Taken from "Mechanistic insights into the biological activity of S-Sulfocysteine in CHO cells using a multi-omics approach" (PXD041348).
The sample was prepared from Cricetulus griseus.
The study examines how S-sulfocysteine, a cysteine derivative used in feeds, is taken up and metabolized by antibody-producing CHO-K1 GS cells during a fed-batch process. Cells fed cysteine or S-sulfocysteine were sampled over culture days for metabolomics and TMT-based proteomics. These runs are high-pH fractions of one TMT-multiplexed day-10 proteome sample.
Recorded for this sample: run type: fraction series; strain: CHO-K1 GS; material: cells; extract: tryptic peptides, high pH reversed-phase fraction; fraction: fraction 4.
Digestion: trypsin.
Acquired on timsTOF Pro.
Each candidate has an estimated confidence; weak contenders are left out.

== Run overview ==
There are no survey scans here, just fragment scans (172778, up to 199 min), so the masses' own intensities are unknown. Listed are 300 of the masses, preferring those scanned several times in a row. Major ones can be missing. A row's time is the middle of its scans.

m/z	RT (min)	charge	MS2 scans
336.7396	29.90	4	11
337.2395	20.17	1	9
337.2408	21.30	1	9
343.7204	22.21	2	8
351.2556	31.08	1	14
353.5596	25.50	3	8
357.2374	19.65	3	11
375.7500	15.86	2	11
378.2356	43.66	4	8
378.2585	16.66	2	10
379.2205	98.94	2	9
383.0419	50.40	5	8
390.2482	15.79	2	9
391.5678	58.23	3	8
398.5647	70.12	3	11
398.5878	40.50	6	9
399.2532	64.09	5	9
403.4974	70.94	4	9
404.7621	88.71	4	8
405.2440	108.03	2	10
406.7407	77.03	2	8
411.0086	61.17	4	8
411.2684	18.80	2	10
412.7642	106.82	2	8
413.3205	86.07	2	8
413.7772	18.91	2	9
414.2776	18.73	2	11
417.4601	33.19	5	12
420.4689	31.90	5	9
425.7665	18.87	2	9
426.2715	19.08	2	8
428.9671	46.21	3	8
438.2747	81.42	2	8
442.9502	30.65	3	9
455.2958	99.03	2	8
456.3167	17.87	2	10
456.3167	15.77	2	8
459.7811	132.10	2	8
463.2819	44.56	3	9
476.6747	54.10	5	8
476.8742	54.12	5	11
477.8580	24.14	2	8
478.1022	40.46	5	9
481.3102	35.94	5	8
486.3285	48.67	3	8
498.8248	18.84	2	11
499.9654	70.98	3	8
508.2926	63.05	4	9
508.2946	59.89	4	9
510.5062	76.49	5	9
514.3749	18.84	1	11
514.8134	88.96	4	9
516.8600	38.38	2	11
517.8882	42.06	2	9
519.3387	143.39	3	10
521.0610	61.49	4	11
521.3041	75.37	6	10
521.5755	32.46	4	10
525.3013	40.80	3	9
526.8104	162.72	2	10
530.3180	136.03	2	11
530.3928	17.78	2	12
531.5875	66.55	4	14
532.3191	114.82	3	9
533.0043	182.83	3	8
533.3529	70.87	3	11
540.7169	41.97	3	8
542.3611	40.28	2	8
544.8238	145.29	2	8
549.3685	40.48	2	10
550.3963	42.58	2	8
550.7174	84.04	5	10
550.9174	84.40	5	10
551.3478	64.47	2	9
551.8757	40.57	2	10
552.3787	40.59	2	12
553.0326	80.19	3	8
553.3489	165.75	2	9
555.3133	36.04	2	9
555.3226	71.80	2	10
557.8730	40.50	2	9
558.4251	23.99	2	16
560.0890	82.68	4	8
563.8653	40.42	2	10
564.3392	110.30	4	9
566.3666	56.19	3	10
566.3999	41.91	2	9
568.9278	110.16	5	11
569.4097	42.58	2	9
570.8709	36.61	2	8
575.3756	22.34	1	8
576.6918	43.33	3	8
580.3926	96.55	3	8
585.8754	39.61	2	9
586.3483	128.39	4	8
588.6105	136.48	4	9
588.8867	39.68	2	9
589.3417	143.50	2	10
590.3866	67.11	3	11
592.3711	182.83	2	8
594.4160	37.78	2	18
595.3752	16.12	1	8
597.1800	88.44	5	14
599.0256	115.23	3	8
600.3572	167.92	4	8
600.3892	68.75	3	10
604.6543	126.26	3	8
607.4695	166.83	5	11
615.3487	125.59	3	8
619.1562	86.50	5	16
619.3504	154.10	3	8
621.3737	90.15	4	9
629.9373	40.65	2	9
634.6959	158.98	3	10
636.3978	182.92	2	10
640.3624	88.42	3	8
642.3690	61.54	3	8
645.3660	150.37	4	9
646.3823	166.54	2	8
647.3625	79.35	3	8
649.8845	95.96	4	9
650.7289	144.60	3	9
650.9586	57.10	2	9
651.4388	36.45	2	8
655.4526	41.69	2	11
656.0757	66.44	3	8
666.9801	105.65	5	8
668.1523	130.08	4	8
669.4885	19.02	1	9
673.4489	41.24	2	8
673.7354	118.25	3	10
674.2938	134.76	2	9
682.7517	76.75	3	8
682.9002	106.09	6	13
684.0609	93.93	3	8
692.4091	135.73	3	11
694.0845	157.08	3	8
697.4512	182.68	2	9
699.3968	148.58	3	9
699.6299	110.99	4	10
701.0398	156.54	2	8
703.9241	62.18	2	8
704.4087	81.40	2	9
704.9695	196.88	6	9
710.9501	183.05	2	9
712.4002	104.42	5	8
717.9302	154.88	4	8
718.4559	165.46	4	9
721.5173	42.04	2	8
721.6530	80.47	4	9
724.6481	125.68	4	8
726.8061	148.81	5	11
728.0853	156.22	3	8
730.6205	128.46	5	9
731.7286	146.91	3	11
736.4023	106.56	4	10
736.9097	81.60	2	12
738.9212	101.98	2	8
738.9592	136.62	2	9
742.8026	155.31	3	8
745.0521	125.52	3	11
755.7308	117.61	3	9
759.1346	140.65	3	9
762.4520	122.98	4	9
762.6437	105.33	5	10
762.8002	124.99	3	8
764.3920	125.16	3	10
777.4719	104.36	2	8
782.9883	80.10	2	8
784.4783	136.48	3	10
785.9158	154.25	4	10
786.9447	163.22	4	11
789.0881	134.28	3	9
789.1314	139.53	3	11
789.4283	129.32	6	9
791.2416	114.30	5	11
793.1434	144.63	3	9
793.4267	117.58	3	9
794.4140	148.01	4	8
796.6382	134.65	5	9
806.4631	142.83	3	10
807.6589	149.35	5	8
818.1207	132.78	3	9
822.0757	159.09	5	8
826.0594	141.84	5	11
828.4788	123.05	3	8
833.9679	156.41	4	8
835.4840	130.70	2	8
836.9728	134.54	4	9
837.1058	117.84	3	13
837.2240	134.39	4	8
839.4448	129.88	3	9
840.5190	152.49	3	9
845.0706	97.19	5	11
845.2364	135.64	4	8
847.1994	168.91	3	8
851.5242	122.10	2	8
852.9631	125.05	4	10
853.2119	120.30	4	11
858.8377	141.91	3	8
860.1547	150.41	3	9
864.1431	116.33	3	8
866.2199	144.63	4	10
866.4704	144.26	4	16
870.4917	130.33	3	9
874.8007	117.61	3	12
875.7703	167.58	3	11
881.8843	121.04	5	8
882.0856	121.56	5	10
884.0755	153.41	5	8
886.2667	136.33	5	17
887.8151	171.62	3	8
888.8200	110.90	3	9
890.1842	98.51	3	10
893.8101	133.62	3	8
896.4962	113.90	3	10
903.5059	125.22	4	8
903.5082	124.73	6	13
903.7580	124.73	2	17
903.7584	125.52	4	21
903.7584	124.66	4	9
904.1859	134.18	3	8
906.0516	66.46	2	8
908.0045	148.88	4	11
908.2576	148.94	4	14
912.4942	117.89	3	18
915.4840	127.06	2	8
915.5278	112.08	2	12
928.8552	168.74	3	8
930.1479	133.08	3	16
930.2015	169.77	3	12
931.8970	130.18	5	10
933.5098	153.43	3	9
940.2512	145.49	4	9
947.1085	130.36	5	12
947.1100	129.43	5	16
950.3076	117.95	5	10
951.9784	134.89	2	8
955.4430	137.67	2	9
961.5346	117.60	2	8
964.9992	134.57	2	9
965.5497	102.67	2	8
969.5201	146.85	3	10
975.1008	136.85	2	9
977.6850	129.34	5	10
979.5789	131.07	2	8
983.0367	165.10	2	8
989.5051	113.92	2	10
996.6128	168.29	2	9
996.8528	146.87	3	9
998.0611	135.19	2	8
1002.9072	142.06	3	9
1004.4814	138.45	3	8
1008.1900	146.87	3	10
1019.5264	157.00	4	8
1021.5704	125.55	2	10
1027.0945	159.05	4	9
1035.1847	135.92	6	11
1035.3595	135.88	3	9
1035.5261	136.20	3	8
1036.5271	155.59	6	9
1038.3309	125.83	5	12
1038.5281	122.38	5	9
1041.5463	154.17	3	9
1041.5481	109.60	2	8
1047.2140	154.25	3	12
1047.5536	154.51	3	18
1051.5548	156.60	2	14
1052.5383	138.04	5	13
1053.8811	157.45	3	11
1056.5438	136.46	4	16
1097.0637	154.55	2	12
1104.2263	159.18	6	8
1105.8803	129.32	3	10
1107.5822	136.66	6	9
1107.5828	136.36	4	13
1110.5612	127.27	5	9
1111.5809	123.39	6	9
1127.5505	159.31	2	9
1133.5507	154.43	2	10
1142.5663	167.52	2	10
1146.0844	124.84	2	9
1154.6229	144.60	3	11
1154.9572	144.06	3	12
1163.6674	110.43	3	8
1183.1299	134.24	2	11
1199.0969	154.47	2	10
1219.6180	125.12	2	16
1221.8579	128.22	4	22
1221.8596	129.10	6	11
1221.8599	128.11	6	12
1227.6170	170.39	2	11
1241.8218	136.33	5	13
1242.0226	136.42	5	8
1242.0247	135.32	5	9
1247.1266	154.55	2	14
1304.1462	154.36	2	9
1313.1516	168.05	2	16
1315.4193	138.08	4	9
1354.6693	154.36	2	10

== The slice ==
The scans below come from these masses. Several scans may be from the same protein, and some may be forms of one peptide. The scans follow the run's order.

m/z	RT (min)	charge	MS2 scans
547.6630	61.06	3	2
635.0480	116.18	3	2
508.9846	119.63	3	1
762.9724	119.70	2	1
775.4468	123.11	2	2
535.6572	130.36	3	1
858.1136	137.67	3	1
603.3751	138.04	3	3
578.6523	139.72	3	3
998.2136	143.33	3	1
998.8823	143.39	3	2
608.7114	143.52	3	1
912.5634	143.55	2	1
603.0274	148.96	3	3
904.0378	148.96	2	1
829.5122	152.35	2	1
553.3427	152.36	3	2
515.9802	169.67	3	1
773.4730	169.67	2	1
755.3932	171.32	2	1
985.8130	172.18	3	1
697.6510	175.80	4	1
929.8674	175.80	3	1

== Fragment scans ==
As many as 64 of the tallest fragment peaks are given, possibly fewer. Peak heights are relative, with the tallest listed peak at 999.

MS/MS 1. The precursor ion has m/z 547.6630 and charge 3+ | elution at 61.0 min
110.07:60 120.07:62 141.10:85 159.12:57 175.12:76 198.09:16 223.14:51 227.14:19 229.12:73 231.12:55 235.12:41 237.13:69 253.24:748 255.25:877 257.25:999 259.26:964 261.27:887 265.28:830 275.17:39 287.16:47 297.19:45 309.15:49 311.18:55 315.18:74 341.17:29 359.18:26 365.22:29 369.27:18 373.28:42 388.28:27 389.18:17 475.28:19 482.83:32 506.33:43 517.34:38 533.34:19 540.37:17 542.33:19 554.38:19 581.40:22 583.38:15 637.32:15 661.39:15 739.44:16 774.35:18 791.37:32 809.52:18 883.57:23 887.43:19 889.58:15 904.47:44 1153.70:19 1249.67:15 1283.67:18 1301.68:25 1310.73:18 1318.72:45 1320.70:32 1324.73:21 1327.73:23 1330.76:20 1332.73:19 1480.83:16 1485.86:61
Peptide matches:
1. [+304.2071]-K[+304.2071]LNTIQC[+57.0215]R [good]
Interpreted peaks:
175.12 → y1
791.37 → y6
904.47 → y7
482.83 → b3^2
533.34 → b4^2
774.35 → y6-NH3
887.43 → y7-NH3

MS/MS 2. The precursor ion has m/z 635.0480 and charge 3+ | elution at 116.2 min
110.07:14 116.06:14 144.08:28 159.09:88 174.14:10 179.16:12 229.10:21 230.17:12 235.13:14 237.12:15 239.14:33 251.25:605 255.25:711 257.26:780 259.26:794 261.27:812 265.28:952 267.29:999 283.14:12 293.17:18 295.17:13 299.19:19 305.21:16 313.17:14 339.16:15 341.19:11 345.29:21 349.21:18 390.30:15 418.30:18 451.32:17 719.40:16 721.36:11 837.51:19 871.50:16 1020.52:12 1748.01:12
Peptide matches:
1. [+304.2071]-LWDWDK[+304.2071]K[+304.2071] [good]
Interpreted peaks:
451.32 → y1
418.30 → b1
719.40 → b3
1020.52 → b5
390.30 → a1
159.09 → immonium W
305.21 → whole tag

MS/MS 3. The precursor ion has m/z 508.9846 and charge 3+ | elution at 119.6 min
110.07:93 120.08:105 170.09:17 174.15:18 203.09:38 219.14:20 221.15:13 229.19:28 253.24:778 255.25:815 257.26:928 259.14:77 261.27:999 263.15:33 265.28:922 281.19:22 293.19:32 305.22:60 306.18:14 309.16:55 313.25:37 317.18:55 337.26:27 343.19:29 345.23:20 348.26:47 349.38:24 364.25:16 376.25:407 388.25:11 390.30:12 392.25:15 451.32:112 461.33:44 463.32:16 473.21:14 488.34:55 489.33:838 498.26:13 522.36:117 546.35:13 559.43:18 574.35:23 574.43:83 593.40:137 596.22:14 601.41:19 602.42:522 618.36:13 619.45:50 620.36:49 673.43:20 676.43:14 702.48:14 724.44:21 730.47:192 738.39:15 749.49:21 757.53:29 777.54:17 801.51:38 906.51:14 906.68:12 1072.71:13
Peptide matches:
1. [+304.2071]-ALLQAMAAK[+304.2071] [firm]
Interpreted peaks:
451.32 → y1
522.36 → y2
593.40 → y3
724.44 → y4
376.25 → b1
489.33 → b2
602.42 → b3
730.47 → b4
801.51 → b5
906.51 → y6-NH3
348.26 → a1
461.33 → a2
574.43 → a3
702.48 → a4
305.22 → whole tag

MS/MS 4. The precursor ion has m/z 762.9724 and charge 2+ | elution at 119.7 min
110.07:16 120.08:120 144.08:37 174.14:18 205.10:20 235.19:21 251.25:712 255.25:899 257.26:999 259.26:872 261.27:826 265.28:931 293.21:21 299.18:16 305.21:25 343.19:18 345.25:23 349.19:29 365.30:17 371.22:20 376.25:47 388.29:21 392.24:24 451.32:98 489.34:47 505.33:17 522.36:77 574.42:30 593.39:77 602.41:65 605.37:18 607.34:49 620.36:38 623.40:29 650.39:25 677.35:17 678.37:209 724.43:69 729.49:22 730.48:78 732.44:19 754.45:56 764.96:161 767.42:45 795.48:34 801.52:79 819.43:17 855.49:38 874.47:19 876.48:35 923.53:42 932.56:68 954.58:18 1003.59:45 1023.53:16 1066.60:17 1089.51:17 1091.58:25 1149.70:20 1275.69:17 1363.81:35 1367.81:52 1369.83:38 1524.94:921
The same neutral mass as scan 3, in a different charge state and at about the same time. Shared peaks include scan 3's b2, b3, b4, b5, y1, y2, y3 and y4.
Peptide matches:
1. [+304.2071]-ALLQAMAAK[+304.2071] [good]
Interpreted peaks:
451.32 → y1
522.36 → y2
593.39 → y3
724.43 → y4
795.48 → y5
923.53 → y6
1149.70 → y8
376.25 → b1
489.34 → b2
602.41 → b3
730.48 → b4
801.52 → b5
932.56 → b6
1003.59 → b7
505.33 → y2-NH3
574.42 → a3
1524.94 → parent
305.21 → whole tag

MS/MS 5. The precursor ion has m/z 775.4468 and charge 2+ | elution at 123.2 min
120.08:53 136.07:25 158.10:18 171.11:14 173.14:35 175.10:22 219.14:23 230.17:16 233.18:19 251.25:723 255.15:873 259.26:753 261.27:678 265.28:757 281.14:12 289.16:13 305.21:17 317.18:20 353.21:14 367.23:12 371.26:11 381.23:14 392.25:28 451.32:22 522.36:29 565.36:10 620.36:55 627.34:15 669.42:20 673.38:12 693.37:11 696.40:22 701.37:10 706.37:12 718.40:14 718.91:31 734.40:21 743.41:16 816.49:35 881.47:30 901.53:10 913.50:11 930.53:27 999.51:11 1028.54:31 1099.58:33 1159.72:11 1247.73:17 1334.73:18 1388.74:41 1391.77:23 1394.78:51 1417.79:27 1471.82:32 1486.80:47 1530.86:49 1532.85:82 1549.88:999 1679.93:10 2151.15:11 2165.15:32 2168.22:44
Peptide matches:
1. [+304.2071]-SLDNFFAK[+304.2071] [good]
Interpreted peaks:
451.32 → y1
522.36 → y2
669.42 → y3
816.49 → y4
930.53 → y5
392.25 → b1
620.36 → b3
734.40 → b4
881.47 → b5
1028.54 → b6
1099.58 → b7
913.50 → y5-NH3
1549.88 → parent
120.08 → immonium F
305.21 → whole tag

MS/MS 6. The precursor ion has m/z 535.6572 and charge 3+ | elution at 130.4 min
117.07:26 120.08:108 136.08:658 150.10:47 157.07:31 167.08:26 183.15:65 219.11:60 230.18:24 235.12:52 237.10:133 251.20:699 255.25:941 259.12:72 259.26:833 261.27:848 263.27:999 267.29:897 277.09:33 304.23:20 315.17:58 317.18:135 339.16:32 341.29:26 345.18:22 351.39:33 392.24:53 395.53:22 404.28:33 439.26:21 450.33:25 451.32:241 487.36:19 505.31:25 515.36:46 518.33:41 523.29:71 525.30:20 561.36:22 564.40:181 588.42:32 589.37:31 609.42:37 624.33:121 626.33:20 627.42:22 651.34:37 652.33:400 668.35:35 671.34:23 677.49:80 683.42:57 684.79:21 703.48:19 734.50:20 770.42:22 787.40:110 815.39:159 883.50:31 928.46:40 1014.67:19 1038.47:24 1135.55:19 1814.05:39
Peptide matches:
1. [+304.2071]-SMEYILLK[+304.2071] [firm]
Interpreted peaks:
451.32 → y1
564.40 → y2
677.49 → y3
392.24 → b1
523.29 → b2
652.33 → b3
815.39 → b4
928.46 → b5
624.33 → a3
136.08 → immonium Y

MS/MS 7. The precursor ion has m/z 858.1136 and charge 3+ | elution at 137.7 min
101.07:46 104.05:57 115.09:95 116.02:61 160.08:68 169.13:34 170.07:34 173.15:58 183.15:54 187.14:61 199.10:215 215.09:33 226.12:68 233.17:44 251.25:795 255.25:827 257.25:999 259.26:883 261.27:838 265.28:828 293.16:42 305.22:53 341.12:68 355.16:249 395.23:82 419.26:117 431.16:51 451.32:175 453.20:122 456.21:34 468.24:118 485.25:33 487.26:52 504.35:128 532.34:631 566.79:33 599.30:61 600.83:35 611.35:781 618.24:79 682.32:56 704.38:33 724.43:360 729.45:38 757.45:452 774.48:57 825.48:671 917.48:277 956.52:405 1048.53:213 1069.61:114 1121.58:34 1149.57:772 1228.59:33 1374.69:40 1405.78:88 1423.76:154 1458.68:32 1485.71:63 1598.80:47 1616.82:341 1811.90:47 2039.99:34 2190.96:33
Peptide matches:
1. [+304.2071]-NIPQC[+57.0215]MTPEQLMTLC[+57.0215]K[+304.2071] [firm]
Interpreted peaks:
451.32 → y1
611.35 → y2
724.43 → y3
825.48 → y4
956.52 → y5
1069.61 → y6
1423.76 → y9
419.26 → b1
532.34 → b2
757.45 → b4
917.48 → b5
1048.53 → b6
1149.57 → b7
1616.82 → b11
1485.71 → b10-H2O
1598.80 → b11-H2O
504.35 → a2
1121.58 → a7
226.12 → PQ internal
355.16 → PEQ internal
468.24 → PEQL internal
618.24 → PQC[+57.0215]MT internal
104.05 → immonium M
305.22 → whole tag

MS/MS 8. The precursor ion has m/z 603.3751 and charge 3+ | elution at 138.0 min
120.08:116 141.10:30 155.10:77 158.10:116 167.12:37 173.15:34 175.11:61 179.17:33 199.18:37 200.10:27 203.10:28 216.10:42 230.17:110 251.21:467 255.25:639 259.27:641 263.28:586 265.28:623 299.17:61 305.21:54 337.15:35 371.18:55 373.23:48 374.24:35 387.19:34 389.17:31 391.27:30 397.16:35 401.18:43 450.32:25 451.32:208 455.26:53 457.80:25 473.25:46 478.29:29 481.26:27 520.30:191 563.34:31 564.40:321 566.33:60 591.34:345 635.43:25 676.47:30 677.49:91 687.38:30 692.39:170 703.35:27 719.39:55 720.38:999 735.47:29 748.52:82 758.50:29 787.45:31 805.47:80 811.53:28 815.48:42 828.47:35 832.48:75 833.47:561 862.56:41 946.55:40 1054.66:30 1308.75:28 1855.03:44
Peptide matches:
1. [+304.2071]-SQAEIINAILK[+304.2071] [firm]
Interpreted peaks:
451.32 → y1
564.40 → y2
677.49 → y3
748.52 → y4
862.56 → y5
520.30 → b2
591.34 → b3
720.38 → b4
833.47 → b5
946.55 → b6
703.35 → b4-NH3
563.34 → a3
692.39 → a4
805.47 → a5
299.17 → INA internal
305.21 → whole tag

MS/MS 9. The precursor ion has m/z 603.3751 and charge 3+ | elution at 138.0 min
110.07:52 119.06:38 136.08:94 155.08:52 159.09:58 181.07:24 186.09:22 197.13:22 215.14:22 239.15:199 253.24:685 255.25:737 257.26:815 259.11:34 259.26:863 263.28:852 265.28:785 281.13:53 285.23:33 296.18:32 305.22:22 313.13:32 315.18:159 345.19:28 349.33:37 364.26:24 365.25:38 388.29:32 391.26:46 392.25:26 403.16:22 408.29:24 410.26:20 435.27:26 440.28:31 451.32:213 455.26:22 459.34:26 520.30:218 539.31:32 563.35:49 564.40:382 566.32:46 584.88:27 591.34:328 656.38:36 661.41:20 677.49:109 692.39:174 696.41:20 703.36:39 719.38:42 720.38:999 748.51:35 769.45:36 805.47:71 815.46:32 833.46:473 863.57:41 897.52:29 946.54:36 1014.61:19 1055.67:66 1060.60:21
The same precursor as scan 8 and at about the same time. Recurring here: scan 8's b3, b4, b5, b6, y1, y2, y3 and y4.
Peptide matches:
1. [+304.2071]-SQAEIINAILK[+304.2071] [firm]
Interpreted peaks:
451.32 → y1
564.40 → y2
677.49 → y3
748.51 → y4
392.25 → b1
520.30 → b2
591.34 → b3
720.38 → b4
833.46 → b5
946.54 → b6
1060.60 → b7
703.36 → b4-NH3
815.46 → b5-H2O
364.26 → a1
563.35 → a3
692.39 → a4
805.47 → a5

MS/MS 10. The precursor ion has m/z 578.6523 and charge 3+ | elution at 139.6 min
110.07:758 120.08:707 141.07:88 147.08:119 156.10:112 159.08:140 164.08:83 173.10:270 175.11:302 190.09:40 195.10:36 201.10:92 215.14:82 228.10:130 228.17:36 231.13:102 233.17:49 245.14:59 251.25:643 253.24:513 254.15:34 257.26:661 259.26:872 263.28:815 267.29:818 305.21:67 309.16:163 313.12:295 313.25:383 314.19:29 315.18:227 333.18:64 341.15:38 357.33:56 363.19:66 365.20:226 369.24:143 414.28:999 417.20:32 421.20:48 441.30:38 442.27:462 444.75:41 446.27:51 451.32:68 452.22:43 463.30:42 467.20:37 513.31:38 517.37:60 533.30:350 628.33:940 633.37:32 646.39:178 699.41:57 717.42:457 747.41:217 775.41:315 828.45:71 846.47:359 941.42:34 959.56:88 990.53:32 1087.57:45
Peptide matches:
1. [+304.2071]-HADFLEAISSALR [firm]
Interpreted peaks:
446.27 → y4
533.30 → y5
646.39 → y6
717.42 → y7
846.47 → y8
959.56 → y9
442.27 → b1
513.31 → b2
628.33 → b3
775.41 → b4
444.75 → b5^2
315.18 → y6-NH3^2
699.41 → y7-H2O
828.45 → y8-H2O
414.28 → a1
747.41 → a4
110.07 → immonium H
120.08 → immonium F
305.21 → whole tag

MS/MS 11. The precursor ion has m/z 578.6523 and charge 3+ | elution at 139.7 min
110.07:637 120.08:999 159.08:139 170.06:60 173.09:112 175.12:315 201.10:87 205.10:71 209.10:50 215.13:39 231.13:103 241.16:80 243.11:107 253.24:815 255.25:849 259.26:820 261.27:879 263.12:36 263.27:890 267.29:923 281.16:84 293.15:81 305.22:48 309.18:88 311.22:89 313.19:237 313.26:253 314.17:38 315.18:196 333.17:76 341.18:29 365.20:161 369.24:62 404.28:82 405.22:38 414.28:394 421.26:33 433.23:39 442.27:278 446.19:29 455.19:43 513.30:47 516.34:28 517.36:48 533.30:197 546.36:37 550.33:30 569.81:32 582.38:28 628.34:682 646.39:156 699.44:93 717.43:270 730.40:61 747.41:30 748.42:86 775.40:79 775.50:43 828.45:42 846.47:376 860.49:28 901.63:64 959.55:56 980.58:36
The same precursor as scan 10 and at about the same time. Recurring here: that scan's b2, b3, b4, y5, y6, y7, y8 and y9.
Peptide matches:
1. [+304.2071]-HADFLEAISSALR [firm]
Interpreted peaks:
175.12 → y1
533.30 → y5
646.39 → y6
717.43 → y7
846.47 → y8
959.55 → y9
442.27 → b1
513.30 → b2
628.34 → b3
775.40 → b4
315.18 → y6-NH3^2
828.45 → y8-H2O
414.28 → a1
747.41 → a4
314.17 → LEA internal
110.07 → immonium H
120.08 → immonium F

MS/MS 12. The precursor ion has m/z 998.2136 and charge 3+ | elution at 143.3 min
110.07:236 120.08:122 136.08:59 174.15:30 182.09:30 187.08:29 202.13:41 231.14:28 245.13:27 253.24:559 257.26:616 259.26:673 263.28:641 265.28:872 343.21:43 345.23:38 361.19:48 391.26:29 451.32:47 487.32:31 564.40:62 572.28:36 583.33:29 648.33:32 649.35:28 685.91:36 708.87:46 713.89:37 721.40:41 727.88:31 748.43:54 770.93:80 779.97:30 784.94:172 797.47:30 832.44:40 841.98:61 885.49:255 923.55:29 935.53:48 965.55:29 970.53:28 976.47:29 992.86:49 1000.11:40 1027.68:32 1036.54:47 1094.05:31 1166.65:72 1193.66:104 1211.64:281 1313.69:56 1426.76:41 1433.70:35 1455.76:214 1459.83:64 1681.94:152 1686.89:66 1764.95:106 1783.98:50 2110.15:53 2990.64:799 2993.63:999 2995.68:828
Peptide matches:
1. [+304.2071]-C[+57.0215]IAVHPTQPFILTSSDD[-18.0106]M[+15.9949]LIK[+304.2071] [speculative]
2. [+304.2071]-C[+57.0215]IAVHPTQPFILT[-18.0106]SSDDM[+15.9949]LIK[+304.2071] [speculative]
3. [+304.2071]-C[+57.0215]IAVHPTQPFILTS[-18.0106]SDDM[+15.9949]LIK[+304.2071] [speculative]
4. [+304.2071]-C[+57.0215]IAVHPTQPFILTSS[-18.0106]DDM[+15.9949]LIK[+304.2071] [speculative]
Localization is not certain.
Interpreted peaks (best match):
451.32 → y1
564.40 → y2
748.43 → b4
885.49 → b5
1211.64 → b8
1455.76 → b10
784.94 → b11^2
1681.94 → b12
935.53 → b14^2
1036.54 → b16^2
1193.66 → b8-H2O
1764.95 → b13-H2O
970.53 → b15-NH3^2
110.07 → immonium H
120.08 → immonium F

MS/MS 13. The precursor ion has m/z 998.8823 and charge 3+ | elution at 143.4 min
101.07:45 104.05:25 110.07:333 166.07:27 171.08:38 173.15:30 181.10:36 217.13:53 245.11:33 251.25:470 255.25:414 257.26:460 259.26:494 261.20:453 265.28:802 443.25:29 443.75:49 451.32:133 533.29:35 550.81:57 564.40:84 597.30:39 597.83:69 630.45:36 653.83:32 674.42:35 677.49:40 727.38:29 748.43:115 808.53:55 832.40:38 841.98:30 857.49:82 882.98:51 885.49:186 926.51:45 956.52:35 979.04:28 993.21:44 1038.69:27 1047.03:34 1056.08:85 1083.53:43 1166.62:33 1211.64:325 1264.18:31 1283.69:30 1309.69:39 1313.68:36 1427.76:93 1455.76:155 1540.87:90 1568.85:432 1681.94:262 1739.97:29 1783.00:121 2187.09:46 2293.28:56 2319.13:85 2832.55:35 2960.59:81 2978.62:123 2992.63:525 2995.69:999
Peptide matches:
1. [+304.2071]-C[+57.0215]IAVHPTQPFILTSSDDMLIK[+304.2071] [firm]
Interpreted peaks:
451.32 → y1
564.40 → y2
677.49 → y3
808.53 → y4
1313.68 → y9
956.52 → y14^2
748.43 → b4
885.49 → b5
443.25 → b5^2
1211.64 → b8
1455.76 → b10
1568.85 → b11
1681.94 → b12
1783.00 → b13
979.04 → b15^2
2187.09 → b17
597.83 → y8-H2O^2
533.29 → b7-H2O^2
882.98 → b13-H2O^2
926.51 → b14-H2O^2
1427.76 → a10
993.21 → parent-NH3^3
104.05 → immonium M
110.07 → immonium H

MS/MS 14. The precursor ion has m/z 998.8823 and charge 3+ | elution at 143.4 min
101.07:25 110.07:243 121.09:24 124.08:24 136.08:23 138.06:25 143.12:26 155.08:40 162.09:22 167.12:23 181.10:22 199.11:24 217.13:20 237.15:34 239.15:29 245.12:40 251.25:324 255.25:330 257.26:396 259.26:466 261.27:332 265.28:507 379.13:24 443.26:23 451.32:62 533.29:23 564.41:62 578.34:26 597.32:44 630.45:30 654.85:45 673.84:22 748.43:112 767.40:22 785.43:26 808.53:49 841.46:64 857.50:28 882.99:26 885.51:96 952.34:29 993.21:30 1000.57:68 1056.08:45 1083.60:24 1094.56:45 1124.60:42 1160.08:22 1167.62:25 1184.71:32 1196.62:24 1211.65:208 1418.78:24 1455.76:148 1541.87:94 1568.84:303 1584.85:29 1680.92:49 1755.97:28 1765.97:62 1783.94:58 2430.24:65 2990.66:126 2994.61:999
The same precursor as scan 13 and at about the same time. The peaks in common include scan 13's b4, b5^2, b8, b10, b11, y1, y2 and y4.
Peptide matches:
1. [+304.2071]-C[+57.0215]IAVHPTQPFILTSSDDMLIK[+304.2071] [firm]
Interpreted peaks:
451.32 → y1
564.41 → y2
808.53 → y4
578.34 → b2
748.43 → b4
885.51 → b5
443.26 → b5^2
1083.60 → b7
1211.65 → b8
654.85 → b9^2
1455.76 → b10
1568.84 → b11
841.46 → b12^2
533.29 → b7-H2O^2
597.32 → b8-H2O^2
1765.97 → b13-NH3
882.99 → b13-H2O^2
857.50 → a5
993.21 → parent-NH3^3
2994.61 → parent
101.07 → immonium Q
110.07 → immonium H

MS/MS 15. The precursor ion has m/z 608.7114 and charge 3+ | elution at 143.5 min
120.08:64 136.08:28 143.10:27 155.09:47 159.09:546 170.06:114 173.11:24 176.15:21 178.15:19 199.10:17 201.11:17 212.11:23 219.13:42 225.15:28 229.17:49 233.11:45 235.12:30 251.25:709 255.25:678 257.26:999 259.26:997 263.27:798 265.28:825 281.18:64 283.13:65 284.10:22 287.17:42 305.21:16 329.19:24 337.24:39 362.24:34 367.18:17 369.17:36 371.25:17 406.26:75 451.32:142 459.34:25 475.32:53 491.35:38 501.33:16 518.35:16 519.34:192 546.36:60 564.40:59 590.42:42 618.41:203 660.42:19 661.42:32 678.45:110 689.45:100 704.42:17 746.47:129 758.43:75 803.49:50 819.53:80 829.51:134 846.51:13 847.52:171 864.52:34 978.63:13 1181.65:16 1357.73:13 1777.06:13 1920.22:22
Peptide matches:
1. [+304.2071]-TLVAGTIWNLK[+304.2071] [firm]
Interpreted peaks:
451.32 → y1
564.40 → y2
678.45 → y3
864.52 → y4
406.26 → b1
519.34 → b2
618.41 → b3
689.45 → b4
746.47 → b5
847.52 → b6
661.42 → y3-NH3
846.51 → y4-H2O
501.33 → b2-H2O
829.51 → b6-H2O
491.35 → a2
590.42 → a3
819.53 → a6
159.09 → immonium W

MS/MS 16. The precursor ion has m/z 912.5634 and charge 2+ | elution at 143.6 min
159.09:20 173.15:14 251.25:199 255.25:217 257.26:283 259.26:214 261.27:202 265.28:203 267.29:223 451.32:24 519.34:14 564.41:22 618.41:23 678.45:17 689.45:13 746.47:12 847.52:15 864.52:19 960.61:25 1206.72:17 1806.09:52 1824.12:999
Same neutral mass as scan 15, in a different charge state and at about the same time. Shared peaks include scan 15's b3, b4, b5, b6, y1, y2, y3 and y4.
Peptide matches:
1. [+304.2071]-TLVAGTIWNLK[+304.2071] [good]
Interpreted peaks:
451.32 → y1
564.41 → y2
678.45 → y3
864.52 → y4
1206.72 → y8
519.34 → b2
618.41 → b3
689.45 → b4
746.47 → b5
847.52 → b6
960.61 → b7
1824.12 → parent
159.09 → immonium W

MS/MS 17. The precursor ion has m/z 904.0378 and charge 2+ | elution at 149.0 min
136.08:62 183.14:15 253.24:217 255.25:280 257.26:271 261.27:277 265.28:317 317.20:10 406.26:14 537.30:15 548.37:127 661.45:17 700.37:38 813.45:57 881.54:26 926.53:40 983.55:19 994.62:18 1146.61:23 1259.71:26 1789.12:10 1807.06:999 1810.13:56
Peptide matches:
1. [+304.2071]-TMYLLGYIPK[+304.2071] [firm]
Interpreted peaks:
548.37 → y2
661.45 → y3
881.54 → y5
994.62 → y6
406.26 → b1
537.30 → b2
700.37 → b3
813.45 → b4
926.53 → b5
983.55 → b6
1146.61 → b7
1259.71 → b8
1807.06 → parent
136.08 → immonium Y

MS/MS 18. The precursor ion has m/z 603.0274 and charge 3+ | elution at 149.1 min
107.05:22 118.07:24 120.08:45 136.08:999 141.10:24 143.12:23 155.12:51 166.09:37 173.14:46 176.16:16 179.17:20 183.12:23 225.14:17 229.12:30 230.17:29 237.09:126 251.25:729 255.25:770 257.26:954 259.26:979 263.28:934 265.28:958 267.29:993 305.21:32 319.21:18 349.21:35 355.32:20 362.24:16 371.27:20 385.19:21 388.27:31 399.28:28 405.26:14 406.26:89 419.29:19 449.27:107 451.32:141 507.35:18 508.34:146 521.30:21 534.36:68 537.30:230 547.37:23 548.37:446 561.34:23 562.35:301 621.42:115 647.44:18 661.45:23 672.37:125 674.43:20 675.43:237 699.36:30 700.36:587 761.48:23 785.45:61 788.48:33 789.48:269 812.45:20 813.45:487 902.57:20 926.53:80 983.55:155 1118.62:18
The same neutral mass as scan 17, at another charge and at about the same time. The peaks in common include scan 17's b1, b2, b3, b4, b5, b6, y2 and y3.
Peptide matches:
1. [+304.2071]-TMYLLGYIPK[+304.2071] [firm]
Interpreted peaks:
451.32 → y1
548.37 → y2
661.45 → y3
406.26 → b1
537.30 → b2
700.36 → b3
813.45 → b4
926.53 → b5
983.55 → b6
672.37 → a3
785.45 → a4
136.08 → immonium Y
305.21 → whole tag

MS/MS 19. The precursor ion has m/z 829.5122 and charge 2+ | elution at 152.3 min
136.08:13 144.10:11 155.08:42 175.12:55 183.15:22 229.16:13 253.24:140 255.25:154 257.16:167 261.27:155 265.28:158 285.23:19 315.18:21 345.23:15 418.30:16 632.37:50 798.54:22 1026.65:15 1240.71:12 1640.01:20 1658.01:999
Peptide matches:
1. [+304.2071]-LGPLLLDSSLAVR [good]
Interpreted peaks:
175.12 → y1
632.37 → y6
1240.71 → y12
418.30 → b1
798.54 → b5
1026.65 → b7
1658.01 → parent

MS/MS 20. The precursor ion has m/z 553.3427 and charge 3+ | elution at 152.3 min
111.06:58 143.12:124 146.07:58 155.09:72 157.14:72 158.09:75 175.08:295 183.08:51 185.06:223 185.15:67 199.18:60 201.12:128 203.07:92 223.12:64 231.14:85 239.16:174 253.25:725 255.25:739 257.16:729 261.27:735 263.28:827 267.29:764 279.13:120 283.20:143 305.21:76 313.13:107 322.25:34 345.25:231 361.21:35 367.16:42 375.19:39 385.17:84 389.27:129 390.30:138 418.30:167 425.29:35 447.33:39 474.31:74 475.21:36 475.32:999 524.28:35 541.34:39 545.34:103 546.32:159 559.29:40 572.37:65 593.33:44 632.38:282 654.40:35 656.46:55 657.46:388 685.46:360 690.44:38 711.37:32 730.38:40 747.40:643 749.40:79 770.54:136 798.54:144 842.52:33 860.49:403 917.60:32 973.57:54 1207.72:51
The same neutral mass as scan 19, at another charge and at about the same time. Recurring here: that scan's b1, b5 and y6.
Peptide matches:
1. [+304.2071]-LGPLLLDSSLAVR [firm]
Interpreted peaks:
545.34 → y5
632.38 → y6
747.40 → y7
860.49 → y8
973.57 → y9
418.30 → b1
475.32 → b2
572.37 → b3
685.46 → b4
798.54 → b5
158.09 → y1-NH3
257.16 → y2-NH3
730.38 → y7-NH3
390.30 → a1
447.33 → a2
657.46 → a4
770.54 → a5
305.21 → whole tag

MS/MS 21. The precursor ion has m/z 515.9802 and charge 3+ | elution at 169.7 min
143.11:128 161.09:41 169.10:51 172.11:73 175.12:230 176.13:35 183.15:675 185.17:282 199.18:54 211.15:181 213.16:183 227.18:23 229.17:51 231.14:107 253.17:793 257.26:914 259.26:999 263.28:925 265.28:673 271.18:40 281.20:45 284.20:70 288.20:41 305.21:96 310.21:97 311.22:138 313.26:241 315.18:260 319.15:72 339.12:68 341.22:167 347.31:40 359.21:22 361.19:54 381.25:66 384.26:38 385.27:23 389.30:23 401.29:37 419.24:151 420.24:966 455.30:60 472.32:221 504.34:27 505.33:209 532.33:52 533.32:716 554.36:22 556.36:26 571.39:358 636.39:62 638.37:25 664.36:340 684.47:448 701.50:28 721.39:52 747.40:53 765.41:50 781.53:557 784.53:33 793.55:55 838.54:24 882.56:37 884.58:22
Peptide matches:
1. [+304.2071]-DIMTPLVALLR [firm]
Interpreted peaks:
175.12 → y1
288.20 → y2
401.29 → y3
472.32 → y4
571.39 → y5
684.47 → y6
781.53 → y7
882.56 → y8
420.24 → b1
533.32 → b2
664.36 → b3
765.41 → b4
271.18 → y2-NH3
384.26 → y3-NH3
455.30 → y4-NH3
554.36 → y5-NH3
747.40 → b4-H2O
505.33 → a2
310.21 → PLV internal
381.25 → PLVA internal
305.21 → whole tag

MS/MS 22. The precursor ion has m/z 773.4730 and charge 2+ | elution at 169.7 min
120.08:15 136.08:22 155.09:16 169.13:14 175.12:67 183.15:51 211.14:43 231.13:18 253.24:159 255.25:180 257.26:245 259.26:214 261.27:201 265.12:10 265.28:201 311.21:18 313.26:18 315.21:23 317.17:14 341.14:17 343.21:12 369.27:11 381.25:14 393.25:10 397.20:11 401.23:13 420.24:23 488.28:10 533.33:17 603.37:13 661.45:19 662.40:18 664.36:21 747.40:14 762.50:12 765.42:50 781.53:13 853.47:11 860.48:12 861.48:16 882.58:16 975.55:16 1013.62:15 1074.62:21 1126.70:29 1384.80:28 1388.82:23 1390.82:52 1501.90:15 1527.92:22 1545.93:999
The same neutral mass as scan 21, at another charge and at about the same time. Recurring here: scan 21's b1, b2, b3, b4, y1, y7 and y8.
Peptide matches:
1. [+304.2071]-DIMTPLVALLR [good]
Interpreted peaks:
175.12 → y1
781.53 → y7
882.58 → y8
1013.62 → y9
1126.70 → y10
420.24 → b1
533.33 → b2
664.36 → b3
765.42 → b4
975.55 → b6
1074.62 → b7
747.40 → b4-H2O
1545.93 → parent

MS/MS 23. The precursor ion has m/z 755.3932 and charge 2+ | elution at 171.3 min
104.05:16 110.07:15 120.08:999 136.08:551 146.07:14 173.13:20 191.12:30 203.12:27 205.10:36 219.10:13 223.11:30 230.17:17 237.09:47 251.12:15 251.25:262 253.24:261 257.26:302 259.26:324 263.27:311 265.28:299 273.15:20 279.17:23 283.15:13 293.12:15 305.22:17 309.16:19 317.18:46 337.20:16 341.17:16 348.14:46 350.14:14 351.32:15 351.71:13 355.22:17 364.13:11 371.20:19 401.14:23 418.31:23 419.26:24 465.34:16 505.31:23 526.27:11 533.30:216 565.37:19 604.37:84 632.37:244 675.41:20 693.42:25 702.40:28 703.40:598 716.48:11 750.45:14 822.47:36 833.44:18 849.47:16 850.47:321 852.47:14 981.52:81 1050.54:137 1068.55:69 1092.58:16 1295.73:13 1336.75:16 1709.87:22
Peptide matches:
1. [+304.2071]-NNVAFMSYFL [firm]
Interpreted peaks:
279.17 → y2
419.26 → b1
533.30 → b2
632.37 → b3
703.40 → b4
850.47 → b5
981.52 → b6
1068.55 → b7
833.44 → b5-NH3
1050.54 → b7-H2O
505.31 → a2
604.37 → a3
675.41 → a4
822.47 → a5
104.05 → immonium M
120.08 → immonium F
136.08 → immonium Y
305.22 → whole tag

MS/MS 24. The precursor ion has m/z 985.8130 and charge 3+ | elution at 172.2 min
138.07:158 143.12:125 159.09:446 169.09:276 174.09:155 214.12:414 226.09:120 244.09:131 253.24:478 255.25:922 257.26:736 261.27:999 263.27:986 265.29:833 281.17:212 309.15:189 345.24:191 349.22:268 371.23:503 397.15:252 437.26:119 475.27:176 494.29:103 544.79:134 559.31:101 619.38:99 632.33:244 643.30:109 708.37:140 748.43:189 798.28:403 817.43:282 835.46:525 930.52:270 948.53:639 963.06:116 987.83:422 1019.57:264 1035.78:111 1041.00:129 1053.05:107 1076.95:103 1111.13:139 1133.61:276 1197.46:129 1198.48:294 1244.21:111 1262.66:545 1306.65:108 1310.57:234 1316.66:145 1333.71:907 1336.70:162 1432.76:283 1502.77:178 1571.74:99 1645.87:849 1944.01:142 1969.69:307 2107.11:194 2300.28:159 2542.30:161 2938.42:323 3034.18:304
Peptide matches:
1. [+304.2071]-NSIESIANEAVNVLWNVC[+57.0215]EC[+57.0215]SSR [firm]
Interpreted peaks:
798.28 → y6
1310.57 → y10
619.38 → b3
835.46 → b5
948.53 → b6
1019.57 → b7
1133.61 → b8
1262.66 → b9
1333.71 → b10
1432.76 → b11
1645.87 → b13
817.43 → b5-H2O
930.52 → b6-H2O
1316.66 → b10-NH3
159.09 → immonium W

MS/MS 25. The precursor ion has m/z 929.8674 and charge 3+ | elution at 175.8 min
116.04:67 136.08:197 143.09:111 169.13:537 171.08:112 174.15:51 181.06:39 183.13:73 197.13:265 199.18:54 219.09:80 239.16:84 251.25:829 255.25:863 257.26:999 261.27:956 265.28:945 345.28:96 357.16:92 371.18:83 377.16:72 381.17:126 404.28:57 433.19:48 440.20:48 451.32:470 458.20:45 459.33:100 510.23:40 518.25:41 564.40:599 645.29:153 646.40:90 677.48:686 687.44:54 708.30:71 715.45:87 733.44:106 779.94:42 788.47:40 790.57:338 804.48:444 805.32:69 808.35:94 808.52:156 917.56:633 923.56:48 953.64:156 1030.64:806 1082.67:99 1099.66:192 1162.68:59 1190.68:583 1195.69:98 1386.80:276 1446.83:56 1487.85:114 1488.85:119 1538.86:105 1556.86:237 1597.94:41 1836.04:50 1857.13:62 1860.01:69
Compared with scan 6, the neutral mass is about 1182.63 Da heavier. The peaks in common include scan 6's y1, y2 and y3.
Peptide matches:
1. [+304.2071]-VLESALLC[+57.0215]PVTSMEYILLK[+304.2071] [firm]
Interpreted peaks:
451.32 → y1
564.40 → y2
677.48 → y3
790.57 → y4
953.64 → y5
1082.67 → y6
1597.94 → y11
404.28 → b1
646.40 → b3
733.44 → b4
804.48 → b5
917.56 → b6
1030.64 → b7
1190.68 → b8
1386.80 → b10
1487.85 → b11
1195.69 → y7-H2O
1556.86 → b12-H2O
1162.68 → a8
169.13 → PV-CO internal
197.13 → PV internal
371.18 → LC[+57.0215]P internal
458.20 → C[+57.0215]PVT internal
645.29 → PVTSME internal
136.08 → immonium Y
1488.85 → b11+i

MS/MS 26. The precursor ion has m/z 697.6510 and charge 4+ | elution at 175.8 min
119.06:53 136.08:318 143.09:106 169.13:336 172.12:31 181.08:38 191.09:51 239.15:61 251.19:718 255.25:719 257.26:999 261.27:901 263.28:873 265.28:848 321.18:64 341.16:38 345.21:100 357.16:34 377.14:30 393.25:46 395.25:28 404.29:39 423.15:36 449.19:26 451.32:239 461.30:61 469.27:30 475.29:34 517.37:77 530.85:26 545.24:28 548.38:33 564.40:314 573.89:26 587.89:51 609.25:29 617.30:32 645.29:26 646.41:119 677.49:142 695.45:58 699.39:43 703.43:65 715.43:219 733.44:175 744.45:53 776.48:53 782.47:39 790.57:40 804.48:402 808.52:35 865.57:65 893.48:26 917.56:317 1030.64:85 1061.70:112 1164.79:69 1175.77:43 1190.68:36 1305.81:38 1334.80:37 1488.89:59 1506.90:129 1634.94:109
Same neutral mass as scan 25, in a different charge state and at about the same time. Shared peaks include scan 25's b5, b6, b7, b8, y1, y2, y3 and y4.
Peptide matches:
1. [+304.2071]-VLESALLC[+57.0215]PVTSMEYILLK[+304.2071] [firm]
Interpreted peaks:
451.32 → y1
564.40 → y2
677.49 → y3
790.57 → y4
404.29 → b1
517.37 → b2
646.41 → b3
733.44 → b4
804.48 → b5
917.56 → b6
1030.64 → b7
1190.68 → b8
715.43 → b4-H2O
776.48 → a5
357.16 → C[+57.0215]PV internal
645.29 → PVTSME internal
136.08 → immonium Y

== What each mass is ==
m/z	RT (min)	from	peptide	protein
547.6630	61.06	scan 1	[+304.2071]-K[+304.2071]LNTIQC[+57.0215]R	Heatr3
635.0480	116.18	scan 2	[+304.2071]-LWDWDK[+304.2071]K[+304.2071]	Copb2
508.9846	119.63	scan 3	[+304.2071]-ALLQAMAAK[+304.2071]	Heatr3
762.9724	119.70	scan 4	[+304.2071]-ALLQAMAAK[+304.2071]	Heatr3
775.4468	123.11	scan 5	[+304.2071]-SLDNFFAK[+304.2071]	Cdv3
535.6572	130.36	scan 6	[+304.2071]-SMEYILLK[+304.2071]	Heatr3
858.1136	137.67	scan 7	[+304.2071]-NIPQC[+57.0215]MTPEQLMTLC[+57.0215]K[+304.2071]	Heatr3
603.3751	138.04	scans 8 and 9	[+304.2071]-SQAEIINAILK[+304.2071]	Heatr3
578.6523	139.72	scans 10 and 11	[+304.2071]-HADFLEAISSALR	Heatr3
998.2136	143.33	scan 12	[+304.2071]-C[+57.0215]IAVHPTQPFILTSSDD[-18.0106]M[+15.9949]LIK[+304.2071] (only a guess)	Copb2, if the peptide is right
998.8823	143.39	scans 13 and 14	[+304.2071]-C[+57.0215]IAVHPTQPFILTSSDDMLIK[+304.2071]	Copb2
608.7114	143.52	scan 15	[+304.2071]-TLVAGTIWNLK[+304.2071]	Heatr3
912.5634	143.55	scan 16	[+304.2071]-TLVAGTIWNLK[+304.2071]	Heatr3
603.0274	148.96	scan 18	[+304.2071]-TMYLLGYIPK[+304.2071]	Copb2
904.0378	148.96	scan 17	[+304.2071]-TMYLLGYIPK[+304.2071]	Copb2
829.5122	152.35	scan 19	[+304.2071]-LGPLLLDSSLAVR	Heatr3
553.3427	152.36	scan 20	[+304.2071]-LGPLLLDSSLAVR	Heatr3
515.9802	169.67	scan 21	[+304.2071]-DIMTPLVALLR	Heatr3
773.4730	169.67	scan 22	[+304.2071]-DIMTPLVALLR	Heatr3
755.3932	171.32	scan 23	[+304.2071]-NNVAFMSYFL	Copb2
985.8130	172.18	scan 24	[+304.2071]-NSIESIANEAVNVLWNVC[+57.0215]EC[+57.0215]SSR	Heatr3
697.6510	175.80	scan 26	[+304.2071]-VLESALLC[+57.0215]PVTSMEYILLK[+304.2071]	Heatr3
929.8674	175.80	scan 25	[+304.2071]-VLESALLC[+57.0215]PVTSMEYILLK[+304.2071]	Heatr3

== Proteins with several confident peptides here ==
- Scans 1, 3, 4, 6, 7, 8, 9, 10, 11, 15, 16, 19, 20, 21, 22, 24, 25 and 26: 11 peptides of HEAT repeat-containing protein 3 (Heatr3, A0A8C2N3W2). These scans cover residues 84-96, 122-132, 154-176, 232-261, 268-278, 458-465 and 508-545 of its 680 residues.
- Scans 2, 13, 14, 17, 18 and 23: 4 peptides of Coatomer subunit beta' (Copb2, A0A8C2L9G7). These scans cover residues 104-131, 560-569 and 725-734 of its 905 residues. Scan 12 may belong here too.